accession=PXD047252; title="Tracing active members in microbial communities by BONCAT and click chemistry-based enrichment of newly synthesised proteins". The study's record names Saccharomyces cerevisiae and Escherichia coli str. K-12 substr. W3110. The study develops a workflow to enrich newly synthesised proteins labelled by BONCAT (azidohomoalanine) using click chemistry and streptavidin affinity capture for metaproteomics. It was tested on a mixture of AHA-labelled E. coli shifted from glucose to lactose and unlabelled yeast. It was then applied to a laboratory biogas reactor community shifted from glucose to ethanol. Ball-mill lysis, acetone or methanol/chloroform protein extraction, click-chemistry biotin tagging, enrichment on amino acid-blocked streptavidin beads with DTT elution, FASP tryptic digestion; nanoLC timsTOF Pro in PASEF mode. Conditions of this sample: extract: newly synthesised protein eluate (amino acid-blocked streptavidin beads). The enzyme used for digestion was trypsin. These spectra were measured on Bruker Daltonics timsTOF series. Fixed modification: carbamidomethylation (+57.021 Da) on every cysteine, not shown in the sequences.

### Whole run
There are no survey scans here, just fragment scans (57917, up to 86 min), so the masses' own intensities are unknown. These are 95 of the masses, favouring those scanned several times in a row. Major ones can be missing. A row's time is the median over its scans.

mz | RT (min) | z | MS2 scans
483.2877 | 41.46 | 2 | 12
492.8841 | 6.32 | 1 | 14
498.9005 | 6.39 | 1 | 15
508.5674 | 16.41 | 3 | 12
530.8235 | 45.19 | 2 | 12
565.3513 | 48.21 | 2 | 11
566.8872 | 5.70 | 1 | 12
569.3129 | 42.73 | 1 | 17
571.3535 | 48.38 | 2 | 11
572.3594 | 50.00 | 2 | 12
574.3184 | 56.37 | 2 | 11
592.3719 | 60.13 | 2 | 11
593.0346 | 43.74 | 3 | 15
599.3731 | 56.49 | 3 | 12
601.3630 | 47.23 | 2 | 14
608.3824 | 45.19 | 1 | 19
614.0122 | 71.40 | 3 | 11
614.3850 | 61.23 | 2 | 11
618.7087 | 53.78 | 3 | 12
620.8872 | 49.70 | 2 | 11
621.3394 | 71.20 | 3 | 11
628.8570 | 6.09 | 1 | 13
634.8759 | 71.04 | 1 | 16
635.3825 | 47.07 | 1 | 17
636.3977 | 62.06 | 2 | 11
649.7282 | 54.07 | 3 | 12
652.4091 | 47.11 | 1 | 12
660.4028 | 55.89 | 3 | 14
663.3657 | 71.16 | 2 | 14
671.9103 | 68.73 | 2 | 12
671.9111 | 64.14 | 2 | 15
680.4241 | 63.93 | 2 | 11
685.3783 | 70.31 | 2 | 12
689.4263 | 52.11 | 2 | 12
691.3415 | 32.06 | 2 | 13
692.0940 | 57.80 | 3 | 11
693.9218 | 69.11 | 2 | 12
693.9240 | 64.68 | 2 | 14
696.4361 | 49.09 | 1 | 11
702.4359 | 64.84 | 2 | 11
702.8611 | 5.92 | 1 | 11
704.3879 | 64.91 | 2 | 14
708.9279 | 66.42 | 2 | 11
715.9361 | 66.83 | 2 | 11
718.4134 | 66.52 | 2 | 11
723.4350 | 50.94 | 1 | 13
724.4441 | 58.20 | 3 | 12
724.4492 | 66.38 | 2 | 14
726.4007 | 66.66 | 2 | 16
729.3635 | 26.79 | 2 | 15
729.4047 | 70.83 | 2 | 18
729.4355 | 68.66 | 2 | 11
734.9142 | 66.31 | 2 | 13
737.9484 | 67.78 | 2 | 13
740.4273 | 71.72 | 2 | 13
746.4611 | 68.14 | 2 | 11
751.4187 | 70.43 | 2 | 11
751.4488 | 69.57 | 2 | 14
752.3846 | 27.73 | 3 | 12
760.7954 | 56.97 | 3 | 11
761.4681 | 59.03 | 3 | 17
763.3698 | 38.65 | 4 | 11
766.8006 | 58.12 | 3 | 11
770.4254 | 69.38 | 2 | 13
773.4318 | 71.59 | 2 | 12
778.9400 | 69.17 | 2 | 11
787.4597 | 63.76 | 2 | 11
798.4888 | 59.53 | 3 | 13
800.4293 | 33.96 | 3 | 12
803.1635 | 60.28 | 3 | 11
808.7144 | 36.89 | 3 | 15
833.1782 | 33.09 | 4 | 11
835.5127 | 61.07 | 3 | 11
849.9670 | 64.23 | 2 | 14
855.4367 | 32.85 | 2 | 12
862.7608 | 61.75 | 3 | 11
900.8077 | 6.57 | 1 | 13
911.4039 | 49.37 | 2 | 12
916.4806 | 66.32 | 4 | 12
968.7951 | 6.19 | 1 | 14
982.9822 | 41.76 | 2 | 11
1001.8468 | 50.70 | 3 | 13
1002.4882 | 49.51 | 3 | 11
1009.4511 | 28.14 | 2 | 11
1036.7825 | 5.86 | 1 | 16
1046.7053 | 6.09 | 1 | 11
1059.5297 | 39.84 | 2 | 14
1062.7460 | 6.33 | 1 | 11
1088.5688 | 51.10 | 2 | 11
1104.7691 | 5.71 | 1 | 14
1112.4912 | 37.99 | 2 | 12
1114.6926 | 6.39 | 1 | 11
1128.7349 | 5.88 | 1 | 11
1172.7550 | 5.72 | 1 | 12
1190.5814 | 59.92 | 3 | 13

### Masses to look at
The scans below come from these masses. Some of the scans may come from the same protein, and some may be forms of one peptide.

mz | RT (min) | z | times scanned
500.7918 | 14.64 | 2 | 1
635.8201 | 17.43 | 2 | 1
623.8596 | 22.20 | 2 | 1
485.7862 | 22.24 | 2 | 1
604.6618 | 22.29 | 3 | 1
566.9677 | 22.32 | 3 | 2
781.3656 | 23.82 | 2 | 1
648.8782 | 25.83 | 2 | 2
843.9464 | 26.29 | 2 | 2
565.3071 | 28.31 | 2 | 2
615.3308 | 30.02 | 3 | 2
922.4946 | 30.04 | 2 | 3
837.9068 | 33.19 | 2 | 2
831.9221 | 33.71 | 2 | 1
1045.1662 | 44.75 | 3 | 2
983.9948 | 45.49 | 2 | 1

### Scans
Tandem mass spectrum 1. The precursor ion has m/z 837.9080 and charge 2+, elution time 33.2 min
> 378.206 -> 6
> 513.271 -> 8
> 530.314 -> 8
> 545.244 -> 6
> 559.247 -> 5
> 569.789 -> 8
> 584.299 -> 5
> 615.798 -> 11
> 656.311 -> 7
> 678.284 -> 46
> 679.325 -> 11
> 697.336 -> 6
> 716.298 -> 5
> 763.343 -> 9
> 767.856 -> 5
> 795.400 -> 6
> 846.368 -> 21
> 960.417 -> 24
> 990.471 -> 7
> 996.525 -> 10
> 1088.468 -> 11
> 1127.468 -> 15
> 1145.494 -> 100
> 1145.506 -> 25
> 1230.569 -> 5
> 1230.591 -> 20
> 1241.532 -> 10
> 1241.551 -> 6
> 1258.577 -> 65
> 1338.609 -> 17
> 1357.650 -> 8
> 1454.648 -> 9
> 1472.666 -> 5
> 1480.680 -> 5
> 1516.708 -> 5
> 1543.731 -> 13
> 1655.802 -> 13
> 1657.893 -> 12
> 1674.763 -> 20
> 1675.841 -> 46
Call: RYDQDPANQGIVDAL (almost certain, 99%)
From: Leucine-specific-binding protein (livK, P04816)
Peak identities: 530.314 = y5; 545.244 = b4-H2O; 678.284 = b5; 679.325 = b12++; 763.343 = b14-H2O++; 846.368 = b7; 960.417 = b8; 1088.468 = b9; 1127.468 = b10-H2O; 1145.494 = b10; 1230.591 = a11; 1241.551 = b11-NH3; 1258.577 = b11; 1338.609 = y13-NH3; 1357.650 = b12; 1454.648 = b13-H2O; 1472.666 = b13; 1543.731 = b14

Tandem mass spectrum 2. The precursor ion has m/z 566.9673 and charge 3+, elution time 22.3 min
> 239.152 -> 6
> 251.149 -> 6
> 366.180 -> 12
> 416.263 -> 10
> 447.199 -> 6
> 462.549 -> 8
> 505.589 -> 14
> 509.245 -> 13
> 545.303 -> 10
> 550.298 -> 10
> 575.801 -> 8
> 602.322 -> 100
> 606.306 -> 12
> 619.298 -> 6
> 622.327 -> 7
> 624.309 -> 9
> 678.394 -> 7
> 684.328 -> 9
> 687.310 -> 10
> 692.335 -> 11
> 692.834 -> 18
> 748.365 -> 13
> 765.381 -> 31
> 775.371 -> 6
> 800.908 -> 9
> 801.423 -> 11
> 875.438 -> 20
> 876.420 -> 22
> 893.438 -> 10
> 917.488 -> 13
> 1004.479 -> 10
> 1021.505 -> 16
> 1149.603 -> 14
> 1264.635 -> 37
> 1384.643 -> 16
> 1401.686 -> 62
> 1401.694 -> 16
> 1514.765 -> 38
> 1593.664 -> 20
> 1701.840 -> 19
Call: AIIHDKQQYGEGLAR (almost certain, 99%)
From: Leucine-specific-binding protein (livK, P04816)
Peak identities: 251.149 = int. IH; 366.180 = int. IHD; 416.263 = y4; 509.245 = int. HDKQ; 545.303 = y5; 550.298 = b5; 602.322 = y6; 624.309 = y11-NH3++; 678.394 = b6; 692.335 = y12-H2O++; 692.834 = y12-NH3++; 748.365 = y7-NH3; 765.381 = y7; 875.438 = y8-H2O; 876.420 = y8-NH3; 893.438 = y8; 917.488 = b8-NH3; 1004.479 = y9-NH3; 1021.505 = y9; 1149.603 = y10; 1264.635 = y11; 1384.643 = y12-NH3; 1401.686 = y12; 1514.765 = y13

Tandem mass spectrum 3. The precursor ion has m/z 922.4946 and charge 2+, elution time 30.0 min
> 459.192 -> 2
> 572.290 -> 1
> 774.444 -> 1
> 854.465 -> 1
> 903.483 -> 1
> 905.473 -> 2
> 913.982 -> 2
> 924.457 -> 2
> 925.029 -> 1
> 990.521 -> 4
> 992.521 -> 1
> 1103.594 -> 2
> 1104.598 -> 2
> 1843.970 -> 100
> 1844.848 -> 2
Call: VNEDLGLLSEEKASAIR (highly likely, 90%)
From: Fumarate hydratase class II (fumC, Q8X769)
Peak identities: 774.444 = y7; 854.465 = b8; 903.483 = y8; 913.982 = precursor-NH3++; 924.457 = b9-NH3; 990.521 = y9; 1103.594 = y10; 1104.598 = y10 isotope; 1843.970 = precursor

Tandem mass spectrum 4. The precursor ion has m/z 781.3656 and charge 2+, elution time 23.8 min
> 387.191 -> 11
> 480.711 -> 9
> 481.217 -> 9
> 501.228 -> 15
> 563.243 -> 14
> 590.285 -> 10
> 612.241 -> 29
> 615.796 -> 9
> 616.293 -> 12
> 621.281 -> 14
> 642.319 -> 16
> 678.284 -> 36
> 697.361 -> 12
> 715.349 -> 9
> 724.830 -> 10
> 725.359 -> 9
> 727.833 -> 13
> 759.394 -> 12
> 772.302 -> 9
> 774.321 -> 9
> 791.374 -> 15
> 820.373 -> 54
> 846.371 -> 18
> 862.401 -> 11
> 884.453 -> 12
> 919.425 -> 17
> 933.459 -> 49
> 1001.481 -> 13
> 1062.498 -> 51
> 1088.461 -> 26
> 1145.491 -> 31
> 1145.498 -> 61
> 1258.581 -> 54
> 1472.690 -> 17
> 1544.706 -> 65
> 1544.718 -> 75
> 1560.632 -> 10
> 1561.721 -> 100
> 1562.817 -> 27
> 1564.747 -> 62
Relative to scan 1, the neutral mass is about 113.08 Da lighter. Recurring here: that scan's b5, b7, b9, b10, b11 and b13.
Call: RYDQDPANQGIVDA (almost certain, 99%)
From: Leucine-specific-binding protein (livK, P04816)
Peak identities: 480.711 = b8++; 481.217 = b8++ isotope; 621.281 = b11-NH3++; 678.284 = b5; 727.833 = b13-H2O++; 846.371 = b7; 884.453 = y9; 1088.461 = b9; 1145.498 = b10; 1258.581 = b11; 1472.690 = b13; 1561.721 = precursor

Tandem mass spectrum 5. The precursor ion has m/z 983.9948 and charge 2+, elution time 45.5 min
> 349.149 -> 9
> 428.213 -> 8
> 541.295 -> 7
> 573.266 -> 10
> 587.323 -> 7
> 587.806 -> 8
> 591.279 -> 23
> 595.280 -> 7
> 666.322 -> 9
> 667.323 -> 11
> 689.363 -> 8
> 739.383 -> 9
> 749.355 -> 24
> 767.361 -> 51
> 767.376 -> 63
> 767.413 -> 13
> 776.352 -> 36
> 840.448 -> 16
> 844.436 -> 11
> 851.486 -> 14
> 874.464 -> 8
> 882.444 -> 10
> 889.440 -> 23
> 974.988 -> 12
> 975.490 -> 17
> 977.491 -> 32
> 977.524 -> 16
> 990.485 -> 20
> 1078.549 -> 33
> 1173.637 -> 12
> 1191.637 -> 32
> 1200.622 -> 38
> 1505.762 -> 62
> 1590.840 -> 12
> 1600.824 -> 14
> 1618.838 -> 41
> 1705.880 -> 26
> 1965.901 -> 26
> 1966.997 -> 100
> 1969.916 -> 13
Call: THLQDATPLTLGQEISGW (almost certain, 99%)
From: Fumarate hydratase class II (fumC, Q8X769)
Peak identities: 349.149 = y3; 428.213 = int. LQDA; 573.266 = y5-H2O; 587.323 = b11-H2O++; 587.806 = b11-NH3++; 591.279 = y5; 595.280 = b5; 666.322 = b6; 749.355 = b7-H2O; 767.376 = b7; 776.352 = y7; 844.436 = b16-H2O++; 889.440 = y8; 974.988 = precursor-H2O++; 975.490 = precursor-NH3++; 977.491 = b9; 990.485 = y9; 1078.549 = b10; 1173.637 = b11-H2O; 1191.637 = b11; 1200.622 = y11; 1505.762 = b14; 1590.840 = a15; 1600.824 = b15-H2O; 1618.838 = b15; 1705.880 = b16

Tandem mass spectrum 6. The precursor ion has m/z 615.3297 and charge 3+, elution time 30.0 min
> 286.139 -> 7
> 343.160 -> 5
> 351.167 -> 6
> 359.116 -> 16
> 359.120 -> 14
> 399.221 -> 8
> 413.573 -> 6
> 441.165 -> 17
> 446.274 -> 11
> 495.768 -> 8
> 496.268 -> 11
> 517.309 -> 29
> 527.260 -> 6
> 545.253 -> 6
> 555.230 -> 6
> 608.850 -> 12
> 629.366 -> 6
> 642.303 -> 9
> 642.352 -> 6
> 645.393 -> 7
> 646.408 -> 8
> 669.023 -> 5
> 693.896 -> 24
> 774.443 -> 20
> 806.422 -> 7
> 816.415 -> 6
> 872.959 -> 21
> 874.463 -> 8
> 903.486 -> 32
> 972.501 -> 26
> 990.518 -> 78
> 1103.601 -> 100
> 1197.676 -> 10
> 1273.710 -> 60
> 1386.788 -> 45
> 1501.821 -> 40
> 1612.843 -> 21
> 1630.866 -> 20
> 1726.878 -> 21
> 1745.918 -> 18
The same neutral mass as scan 3, in a different charge state and at about the same time. Recurring here: that scan's y7, y8, y9 and y10.
Call: VNEDLGLLSEEKASAIR (almost certain, 99%)
From: Fumarate hydratase class II (fumC, Q8X769)
Peak identities: 286.139 = int. DLG; 343.160 = b3; 359.120 = int. NED; 399.221 = int. DLGL; 441.165 = b4-NH3; 446.274 = y4; 495.768 = y9++; 517.309 = y5; 608.850 = y11++; 645.393 = y6; 693.896 = y13++; 774.443 = y7; 872.959 = y16++; 903.486 = y8; 972.501 = y9-H2O; 990.518 = y9; 1103.601 = y10; 1273.710 = y12; 1386.788 = y13; 1501.821 = y14; 1612.843 = y15-H2O; 1630.866 = y15; 1726.878 = y16-H2O

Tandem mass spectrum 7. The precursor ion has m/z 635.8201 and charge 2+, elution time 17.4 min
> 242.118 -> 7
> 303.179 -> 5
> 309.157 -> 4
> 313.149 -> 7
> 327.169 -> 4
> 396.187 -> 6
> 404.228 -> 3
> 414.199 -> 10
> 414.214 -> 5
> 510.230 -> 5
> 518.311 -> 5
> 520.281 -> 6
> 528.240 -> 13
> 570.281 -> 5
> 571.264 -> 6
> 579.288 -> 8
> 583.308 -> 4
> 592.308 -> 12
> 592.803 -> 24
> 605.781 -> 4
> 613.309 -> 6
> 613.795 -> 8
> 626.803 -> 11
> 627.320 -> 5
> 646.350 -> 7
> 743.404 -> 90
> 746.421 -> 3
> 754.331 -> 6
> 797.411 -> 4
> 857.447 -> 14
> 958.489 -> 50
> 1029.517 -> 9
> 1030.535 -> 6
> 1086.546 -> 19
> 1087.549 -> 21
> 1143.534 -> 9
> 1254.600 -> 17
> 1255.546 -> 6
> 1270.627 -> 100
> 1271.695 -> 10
Call: SPGATNPELTQR (almost certain, 99%)
From: Leucine-specific-binding protein (livK, P04816)
Peak identities: 303.179 = y2; 313.149 = b4; 396.187 = b5-H2O; 404.228 = y3; 414.199 = b5; 510.230 = b6-H2O; 528.240 = b6; 583.308 = y11-H2O++; 592.308 = y11++; 627.320 = precursor-NH3++; 646.350 = y5; 743.404 = y6; 754.331 = b8; 857.447 = y7; 958.489 = y8; 1029.517 = y9; 1086.546 = y10; 1087.549 = y10 isotope; 1270.627 = precursor

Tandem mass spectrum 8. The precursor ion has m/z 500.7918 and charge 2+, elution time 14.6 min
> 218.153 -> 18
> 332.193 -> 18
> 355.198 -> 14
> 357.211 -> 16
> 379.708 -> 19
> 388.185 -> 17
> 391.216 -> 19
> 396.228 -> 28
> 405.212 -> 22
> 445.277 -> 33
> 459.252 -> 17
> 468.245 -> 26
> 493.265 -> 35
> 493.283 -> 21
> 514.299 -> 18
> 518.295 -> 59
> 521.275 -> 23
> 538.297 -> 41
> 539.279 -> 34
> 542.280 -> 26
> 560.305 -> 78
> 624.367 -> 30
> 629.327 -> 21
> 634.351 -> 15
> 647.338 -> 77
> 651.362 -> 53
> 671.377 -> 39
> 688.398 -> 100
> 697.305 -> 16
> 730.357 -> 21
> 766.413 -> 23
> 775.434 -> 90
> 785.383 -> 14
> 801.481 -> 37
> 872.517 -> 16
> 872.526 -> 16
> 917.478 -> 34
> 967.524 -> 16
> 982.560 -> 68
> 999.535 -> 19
Call: QAIKDINAK (almost certain, 99%)
From: Leucine-specific-binding protein (livK, P04816)
Peak identities: 218.153 = y2; 332.193 = y3; 357.211 = int. IKD; 445.277 = y4; 538.297 = b5-H2O; 539.279 = b5-NH3; 560.305 = y5; 671.377 = y6-NH3; 688.398 = y6; 766.413 = b7-NH3; 801.481 = y7; 872.517 = y8

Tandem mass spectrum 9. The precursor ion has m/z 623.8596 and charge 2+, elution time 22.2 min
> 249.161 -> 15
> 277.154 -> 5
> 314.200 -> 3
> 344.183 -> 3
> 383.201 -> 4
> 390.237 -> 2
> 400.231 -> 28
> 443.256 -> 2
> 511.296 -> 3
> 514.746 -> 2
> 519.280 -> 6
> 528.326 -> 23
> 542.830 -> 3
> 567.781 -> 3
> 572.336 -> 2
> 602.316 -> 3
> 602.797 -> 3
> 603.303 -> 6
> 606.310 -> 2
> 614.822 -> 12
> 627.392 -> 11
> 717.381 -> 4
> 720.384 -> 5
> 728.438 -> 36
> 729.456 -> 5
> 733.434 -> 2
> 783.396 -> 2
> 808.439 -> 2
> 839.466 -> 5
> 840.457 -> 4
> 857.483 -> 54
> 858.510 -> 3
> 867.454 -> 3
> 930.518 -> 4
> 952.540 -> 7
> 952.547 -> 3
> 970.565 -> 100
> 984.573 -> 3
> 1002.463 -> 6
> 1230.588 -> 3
Call: YILETVKPQR (almost certain, 99%)
From: Leucine-specific-binding protein (livK, P04816)
Peak identities: 249.161 = a2; 277.154 = b2; 314.200 = y5++; 344.183 = int. LET; 383.201 = y3-NH3; 390.237 = b3; 400.231 = y3; 511.296 = y4-NH3; 519.280 = b4; 528.326 = y4; 602.316 = b5-H2O; 627.392 = y5; 728.438 = y6; 839.466 = y7-H2O; 840.457 = y7-NH3; 857.483 = y7; 952.547 = y8-H2O; 970.565 = y8

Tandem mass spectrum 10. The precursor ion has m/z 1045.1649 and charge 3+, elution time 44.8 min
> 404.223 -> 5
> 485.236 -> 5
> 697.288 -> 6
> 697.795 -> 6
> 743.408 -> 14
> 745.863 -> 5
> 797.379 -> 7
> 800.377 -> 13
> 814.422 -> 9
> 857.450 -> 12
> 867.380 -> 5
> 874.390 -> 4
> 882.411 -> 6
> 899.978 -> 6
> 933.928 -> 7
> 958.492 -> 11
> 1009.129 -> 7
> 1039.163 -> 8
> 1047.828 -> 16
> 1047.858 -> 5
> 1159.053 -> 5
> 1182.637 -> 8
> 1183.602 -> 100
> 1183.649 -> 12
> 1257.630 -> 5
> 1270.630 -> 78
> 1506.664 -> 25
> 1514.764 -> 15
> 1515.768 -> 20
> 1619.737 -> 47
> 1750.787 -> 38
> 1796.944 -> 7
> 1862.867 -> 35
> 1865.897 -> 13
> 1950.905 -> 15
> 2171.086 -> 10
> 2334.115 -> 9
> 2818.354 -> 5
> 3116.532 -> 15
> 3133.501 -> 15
Relative to scan 7, the neutral mass is about 1862.85 Da heavier. The peaks in common include that scan's y3, y6, y7 and y8.
Call: STQPASDIYEDEGILMISPGATNPELTQR (highly likely, 90%)
From: Leucine-specific-binding protein (livK, P04816)
Peak identities: 404.223 = y3; 485.236 = b5; 743.408 = y6; 800.377 = b8; 814.422 = y15++; 857.450 = y7; 958.492 = y8; 1039.163 = precursor-H2O+++; 1159.053 = y21-NH3++; 1183.602 = y11; 1270.630 = y12; 1506.664 = b14; 1514.764 = y14; 1515.768 = y14 isotope; 1619.737 = b15; 1750.787 = b16; 1950.905 = b18; 2171.086 = y20; 2334.115 = y21; 3133.501 = precursor

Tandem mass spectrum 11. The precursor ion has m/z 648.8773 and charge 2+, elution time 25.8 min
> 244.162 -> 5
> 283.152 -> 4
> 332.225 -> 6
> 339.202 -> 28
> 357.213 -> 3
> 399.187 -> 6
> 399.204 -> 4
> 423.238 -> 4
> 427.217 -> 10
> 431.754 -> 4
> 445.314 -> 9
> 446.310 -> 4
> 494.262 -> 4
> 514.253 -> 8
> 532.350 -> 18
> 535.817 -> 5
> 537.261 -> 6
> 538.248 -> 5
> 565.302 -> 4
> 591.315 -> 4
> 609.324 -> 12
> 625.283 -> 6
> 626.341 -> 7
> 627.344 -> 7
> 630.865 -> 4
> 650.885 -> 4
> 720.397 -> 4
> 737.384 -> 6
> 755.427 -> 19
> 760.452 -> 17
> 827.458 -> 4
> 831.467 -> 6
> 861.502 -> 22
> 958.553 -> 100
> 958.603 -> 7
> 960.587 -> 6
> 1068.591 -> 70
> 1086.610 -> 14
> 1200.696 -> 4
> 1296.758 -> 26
Call: no peptide assigned

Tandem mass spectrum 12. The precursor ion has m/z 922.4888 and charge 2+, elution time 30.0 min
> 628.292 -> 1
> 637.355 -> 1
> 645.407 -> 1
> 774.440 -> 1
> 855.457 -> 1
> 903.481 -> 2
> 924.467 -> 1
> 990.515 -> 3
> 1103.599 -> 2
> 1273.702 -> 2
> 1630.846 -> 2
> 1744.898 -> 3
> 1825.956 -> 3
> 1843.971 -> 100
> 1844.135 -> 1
Same neutral mass as scan 6, at another charge and at about the same time. Recurring here: that scan's y6, y7, y8, y9, y10, y12 and y15.
Call: VNEDLGLLSEEKASAIR (almost certain, 99%)
From: Fumarate hydratase class II (fumC, Q8X769)
Peak identities: 628.292 = b6; 637.355 = y12++; 645.407 = y6; 774.440 = y7; 903.481 = y8; 924.467 = b9-NH3; 990.515 = y9; 1103.599 = y10; 1273.702 = y12; 1630.846 = y15; 1744.898 = y16; 1843.971 = precursor

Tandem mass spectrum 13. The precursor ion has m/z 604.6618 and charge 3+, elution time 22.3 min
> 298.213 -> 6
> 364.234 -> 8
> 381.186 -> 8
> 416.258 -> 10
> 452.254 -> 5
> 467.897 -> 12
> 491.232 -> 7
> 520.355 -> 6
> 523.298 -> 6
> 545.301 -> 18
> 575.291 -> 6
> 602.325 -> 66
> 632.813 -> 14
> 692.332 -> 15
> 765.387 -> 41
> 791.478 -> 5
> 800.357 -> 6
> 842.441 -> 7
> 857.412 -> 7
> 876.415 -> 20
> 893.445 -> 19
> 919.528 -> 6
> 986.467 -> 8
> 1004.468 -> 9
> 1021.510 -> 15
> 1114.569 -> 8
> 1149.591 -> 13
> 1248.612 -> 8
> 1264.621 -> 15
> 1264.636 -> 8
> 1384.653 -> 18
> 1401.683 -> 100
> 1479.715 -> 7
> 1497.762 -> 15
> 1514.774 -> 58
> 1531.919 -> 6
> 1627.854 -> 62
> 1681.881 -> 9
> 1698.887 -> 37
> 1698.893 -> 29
Relative to scan 2, the neutral mass is about 113.08 Da heavier. Shared peaks include scan 2's y6, y7, y8, y9, y10, y11, y12 and y13. Moved by the same mass: scan 2's b6 to 791.478 (b7 here).
Call: IAIIHDKQQYGEGLAR (almost certain, 99%)
From: Leucine-specific-binding protein (livK, P04816)
Peak identities: 298.213 = b3; 364.234 = int. IIH; 381.186 = int. HDK; 416.258 = y4; 545.301 = y5; 602.325 = y6; 632.813 = y11++; 692.332 = y12-H2O++; 765.387 = y7; 791.478 = b7; 876.415 = y8-NH3; 893.445 = y8; 919.528 = b8; 1004.468 = y9-NH3; 1021.510 = y9; 1149.591 = y10; 1264.621 = y11; 1384.653 = y12-NH3; 1401.683 = y12; 1497.762 = y13-NH3; 1514.774 = y13; 1627.854 = y14; 1681.881 = y15-NH3; 1698.893 = y15

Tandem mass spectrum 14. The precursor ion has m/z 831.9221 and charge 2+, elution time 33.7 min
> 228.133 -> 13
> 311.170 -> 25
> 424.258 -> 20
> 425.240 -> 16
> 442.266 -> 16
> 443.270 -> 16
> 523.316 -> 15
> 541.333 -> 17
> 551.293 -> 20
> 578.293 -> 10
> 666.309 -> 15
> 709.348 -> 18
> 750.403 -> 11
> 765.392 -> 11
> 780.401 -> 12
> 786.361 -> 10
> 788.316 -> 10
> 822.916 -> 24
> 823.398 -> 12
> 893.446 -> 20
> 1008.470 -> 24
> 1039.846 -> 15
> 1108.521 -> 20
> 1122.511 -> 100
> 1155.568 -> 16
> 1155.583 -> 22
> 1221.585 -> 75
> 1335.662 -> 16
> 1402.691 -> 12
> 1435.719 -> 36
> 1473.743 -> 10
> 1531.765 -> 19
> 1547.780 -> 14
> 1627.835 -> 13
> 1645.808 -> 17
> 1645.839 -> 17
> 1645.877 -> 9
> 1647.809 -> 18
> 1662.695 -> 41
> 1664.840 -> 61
Call: NLTIVNDQVDQTFR (almost certain, 99%)
From: Phosphoglucomutase (pgm, P36938)
Peak identities: 228.133 = b2; 311.170 = b3-H2O; 424.258 = b4-H2O; 425.240 = b4-NH3; 442.266 = b4; 523.316 = b5-H2O; 541.333 = b5; 551.293 = y4; 666.309 = y5; 709.348 = y12-H2O++; 765.392 = y6; 822.916 = precursor-H2O++; 823.398 = precursor-NH3++; 893.446 = y7; 1008.470 = y8; 1122.511 = y9; 1221.585 = y10; 1435.719 = y12; 1531.765 = y13-NH3

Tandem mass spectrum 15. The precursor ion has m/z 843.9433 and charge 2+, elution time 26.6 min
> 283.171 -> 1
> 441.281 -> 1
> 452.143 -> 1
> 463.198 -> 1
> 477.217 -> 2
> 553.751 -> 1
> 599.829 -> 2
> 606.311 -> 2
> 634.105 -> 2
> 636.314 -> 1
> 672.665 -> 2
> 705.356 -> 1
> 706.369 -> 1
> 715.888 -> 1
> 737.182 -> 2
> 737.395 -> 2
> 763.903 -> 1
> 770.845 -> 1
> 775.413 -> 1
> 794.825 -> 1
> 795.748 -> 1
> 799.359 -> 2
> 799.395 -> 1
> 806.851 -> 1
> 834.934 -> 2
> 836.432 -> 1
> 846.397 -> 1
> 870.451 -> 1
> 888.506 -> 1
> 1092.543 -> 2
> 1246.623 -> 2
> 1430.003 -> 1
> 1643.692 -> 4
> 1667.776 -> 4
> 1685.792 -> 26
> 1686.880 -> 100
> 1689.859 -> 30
Call: AAAKVNEDLGLLSEEK (highly likely, 90%)
From: Fumarate hydratase class II (fumC, Q8X769)
Peak identities: 441.281 = b5; 706.369 = b14++; 737.395 = y13++; 763.903 = y14-H2O++; 775.413 = y7; 799.395 = b8; 834.934 = precursor-H2O++; 888.506 = y8; 1246.623 = y11

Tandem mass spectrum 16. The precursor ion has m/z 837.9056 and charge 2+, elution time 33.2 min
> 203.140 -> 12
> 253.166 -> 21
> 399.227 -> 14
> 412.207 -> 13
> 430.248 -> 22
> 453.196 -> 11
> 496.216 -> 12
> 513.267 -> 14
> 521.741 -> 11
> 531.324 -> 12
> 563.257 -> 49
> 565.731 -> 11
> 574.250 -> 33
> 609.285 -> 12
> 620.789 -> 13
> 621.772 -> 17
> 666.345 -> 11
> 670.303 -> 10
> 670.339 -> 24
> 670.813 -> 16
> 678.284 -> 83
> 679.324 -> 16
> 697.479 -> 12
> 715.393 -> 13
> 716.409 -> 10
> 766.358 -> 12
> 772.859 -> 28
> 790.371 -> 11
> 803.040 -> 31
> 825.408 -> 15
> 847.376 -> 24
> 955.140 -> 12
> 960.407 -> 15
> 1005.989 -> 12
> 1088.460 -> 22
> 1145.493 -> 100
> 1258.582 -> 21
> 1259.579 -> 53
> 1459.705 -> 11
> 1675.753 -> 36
The same precursor as scan 1 and at about the same time. Shared peaks include scan 1's b5, b8, b9, b10, b11 and b12++.
Call: RYDQDPANQGIVDAL (almost certain, 99%)
From: Leucine-specific-binding protein (livK, P04816)
Peak identities: 203.140 = y2; 399.227 = y4-H2O; 563.257 = b4; 620.789 = b11-H2O++; 670.813 = b12-NH3++; 678.284 = b5; 679.324 = b12++; 715.393 = y7; 960.407 = b8; 1088.460 = b9; 1145.493 = b10; 1258.582 = b11

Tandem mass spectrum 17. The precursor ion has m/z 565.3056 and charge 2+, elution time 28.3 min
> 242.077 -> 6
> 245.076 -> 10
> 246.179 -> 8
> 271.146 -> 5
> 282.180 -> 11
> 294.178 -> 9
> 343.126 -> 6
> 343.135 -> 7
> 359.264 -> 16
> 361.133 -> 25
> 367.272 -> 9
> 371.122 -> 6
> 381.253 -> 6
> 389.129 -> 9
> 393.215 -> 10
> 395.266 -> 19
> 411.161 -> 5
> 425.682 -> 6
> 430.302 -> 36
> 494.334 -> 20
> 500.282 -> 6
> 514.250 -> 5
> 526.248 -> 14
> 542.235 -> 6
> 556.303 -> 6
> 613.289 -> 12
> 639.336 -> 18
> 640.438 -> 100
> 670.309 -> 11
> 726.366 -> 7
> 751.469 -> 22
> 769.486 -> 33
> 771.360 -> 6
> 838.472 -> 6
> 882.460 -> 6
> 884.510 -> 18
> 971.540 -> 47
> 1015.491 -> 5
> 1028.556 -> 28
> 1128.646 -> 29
Call: TGSDEPLALVK (almost certain, 99%)
From: Leucine-specific-binding protein (livK, P04816)
Peak identities: 245.076 = int. DE; 246.179 = y2; 282.180 = int. PLA; 343.126 = b4-H2O; 359.264 = y3; 361.133 = b4; 389.129 = int. GSDE; 395.266 = int. PLAL; 430.302 = y4; 494.334 = int. PLALV; 556.303 = precursor-H2O++; 640.438 = y6; 751.469 = y7-H2O; 769.486 = y7; 771.360 = b8; 884.510 = y8; 971.540 = y9; 1028.556 = y10

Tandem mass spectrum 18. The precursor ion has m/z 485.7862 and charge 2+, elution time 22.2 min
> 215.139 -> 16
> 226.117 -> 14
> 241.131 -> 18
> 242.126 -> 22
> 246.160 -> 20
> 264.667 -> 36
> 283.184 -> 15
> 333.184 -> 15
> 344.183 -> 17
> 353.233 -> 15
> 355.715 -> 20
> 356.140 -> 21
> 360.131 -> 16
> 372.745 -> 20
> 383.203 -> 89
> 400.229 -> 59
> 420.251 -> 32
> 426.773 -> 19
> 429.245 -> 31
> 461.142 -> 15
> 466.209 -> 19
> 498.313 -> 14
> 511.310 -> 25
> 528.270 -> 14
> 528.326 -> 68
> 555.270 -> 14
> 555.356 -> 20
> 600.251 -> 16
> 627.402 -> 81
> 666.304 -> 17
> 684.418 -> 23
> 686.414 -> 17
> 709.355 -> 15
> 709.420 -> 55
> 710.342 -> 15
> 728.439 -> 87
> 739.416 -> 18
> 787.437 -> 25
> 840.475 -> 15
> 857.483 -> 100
Relative to scan 9, this peptide measures about 276.15 Da lighter. Shared peaks include scan 9's y3, y4, y5, y6 and y7.
Call: LETVKPQR (almost certain, 99%)
From: Leucine-specific-binding protein (livK, P04816)
Peak identities: 215.139 = a2; 226.117 = int. PQ; 264.667 = y4++; 344.183 = b3; 355.715 = y6-H2O++; 383.203 = y3-NH3; 400.229 = y3; 429.245 = y7++; 528.326 = y4; 627.402 = y5; 728.439 = y6; 857.483 = y7

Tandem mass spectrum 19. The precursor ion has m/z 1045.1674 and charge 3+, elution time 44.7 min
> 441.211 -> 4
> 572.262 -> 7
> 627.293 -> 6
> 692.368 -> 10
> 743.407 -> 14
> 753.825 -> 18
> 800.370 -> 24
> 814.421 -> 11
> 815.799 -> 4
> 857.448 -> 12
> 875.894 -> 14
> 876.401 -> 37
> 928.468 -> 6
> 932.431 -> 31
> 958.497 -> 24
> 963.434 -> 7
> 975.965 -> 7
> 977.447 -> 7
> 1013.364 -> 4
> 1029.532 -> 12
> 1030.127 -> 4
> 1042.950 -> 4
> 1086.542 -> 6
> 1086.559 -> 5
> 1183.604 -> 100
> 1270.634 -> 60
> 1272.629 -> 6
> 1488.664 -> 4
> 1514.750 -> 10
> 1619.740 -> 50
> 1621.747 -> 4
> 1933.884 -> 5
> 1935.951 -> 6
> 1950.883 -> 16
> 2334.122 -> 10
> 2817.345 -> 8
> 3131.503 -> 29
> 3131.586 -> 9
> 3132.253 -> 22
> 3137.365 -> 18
The same precursor as scan 10 and at about the same time. Shared peaks include that scan's y6, y7, y8, y11, y12, y14, y15++ and y21.
Call: STQPASDIYEDEGILMISPGATNPELTQR (almost certain, 99%)
From: Leucine-specific-binding protein (livK, P04816)
Peak identities: 441.211 = int. PGATN; 572.262 = b6; 692.368 = y13++; 743.407 = y6; 800.370 = b8; 814.421 = y15++; 857.448 = y7; 958.497 = y8; 963.434 = b9; 1029.532 = y9; 1086.559 = y10; 1183.604 = y11; 1270.634 = y12; 1272.629 = y23-H2O++; 1488.664 = b14-H2O; 1514.750 = y14; 1619.740 = b15; 1933.884 = b18-NH3; 1950.883 = b18; 2334.122 = y21; 2817.345 = y26

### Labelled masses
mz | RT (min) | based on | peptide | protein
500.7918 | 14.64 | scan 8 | QAIKDINAK | livK
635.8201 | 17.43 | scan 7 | SPGATNPELTQR | livK
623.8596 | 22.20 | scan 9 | YILETVKPQR | livK
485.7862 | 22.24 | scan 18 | LETVKPQR | livK
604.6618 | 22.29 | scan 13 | IAIIHDKQQYGEGLAR | livK
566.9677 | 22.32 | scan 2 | AIIHDKQQYGEGLAR | livK
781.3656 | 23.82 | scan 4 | RYDQDPANQGIVDA | livK
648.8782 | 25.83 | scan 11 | not assigned | -
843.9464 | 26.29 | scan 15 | AAAKVNEDLGLLSEEK | fumC
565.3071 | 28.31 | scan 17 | TGSDEPLALVK | livK
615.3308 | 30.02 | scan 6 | VNEDLGLLSEEKASAIR | fumC
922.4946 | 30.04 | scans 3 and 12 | VNEDLGLLSEEKASAIR | fumC
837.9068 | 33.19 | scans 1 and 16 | RYDQDPANQGIVDAL | livK
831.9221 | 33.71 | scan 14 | NLTIVNDQVDQTFR | pgm
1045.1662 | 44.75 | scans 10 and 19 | STQPASDIYEDEGILMISPGATNPELTQR | livK
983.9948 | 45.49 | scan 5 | THLQDATPLTLGQEISGW | fumC

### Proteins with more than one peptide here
- Scans 1, 2, 4, 7, 8, 9, 10, 13, 16, 17, 18 and 19: 10 peptides of Leucine-specific-binding protein (livK, P04816). These scans cover residues 51-59, 104-132, 154-179, 274-288 and 317-327 of its 369 residues.
- Scans 3, 5, 6, 12 and 15: 3 peptides of Fumarate hydratase class II (fumC, Q8X769). These scans cover residues 54-74 and 187-204 of its 467 residues.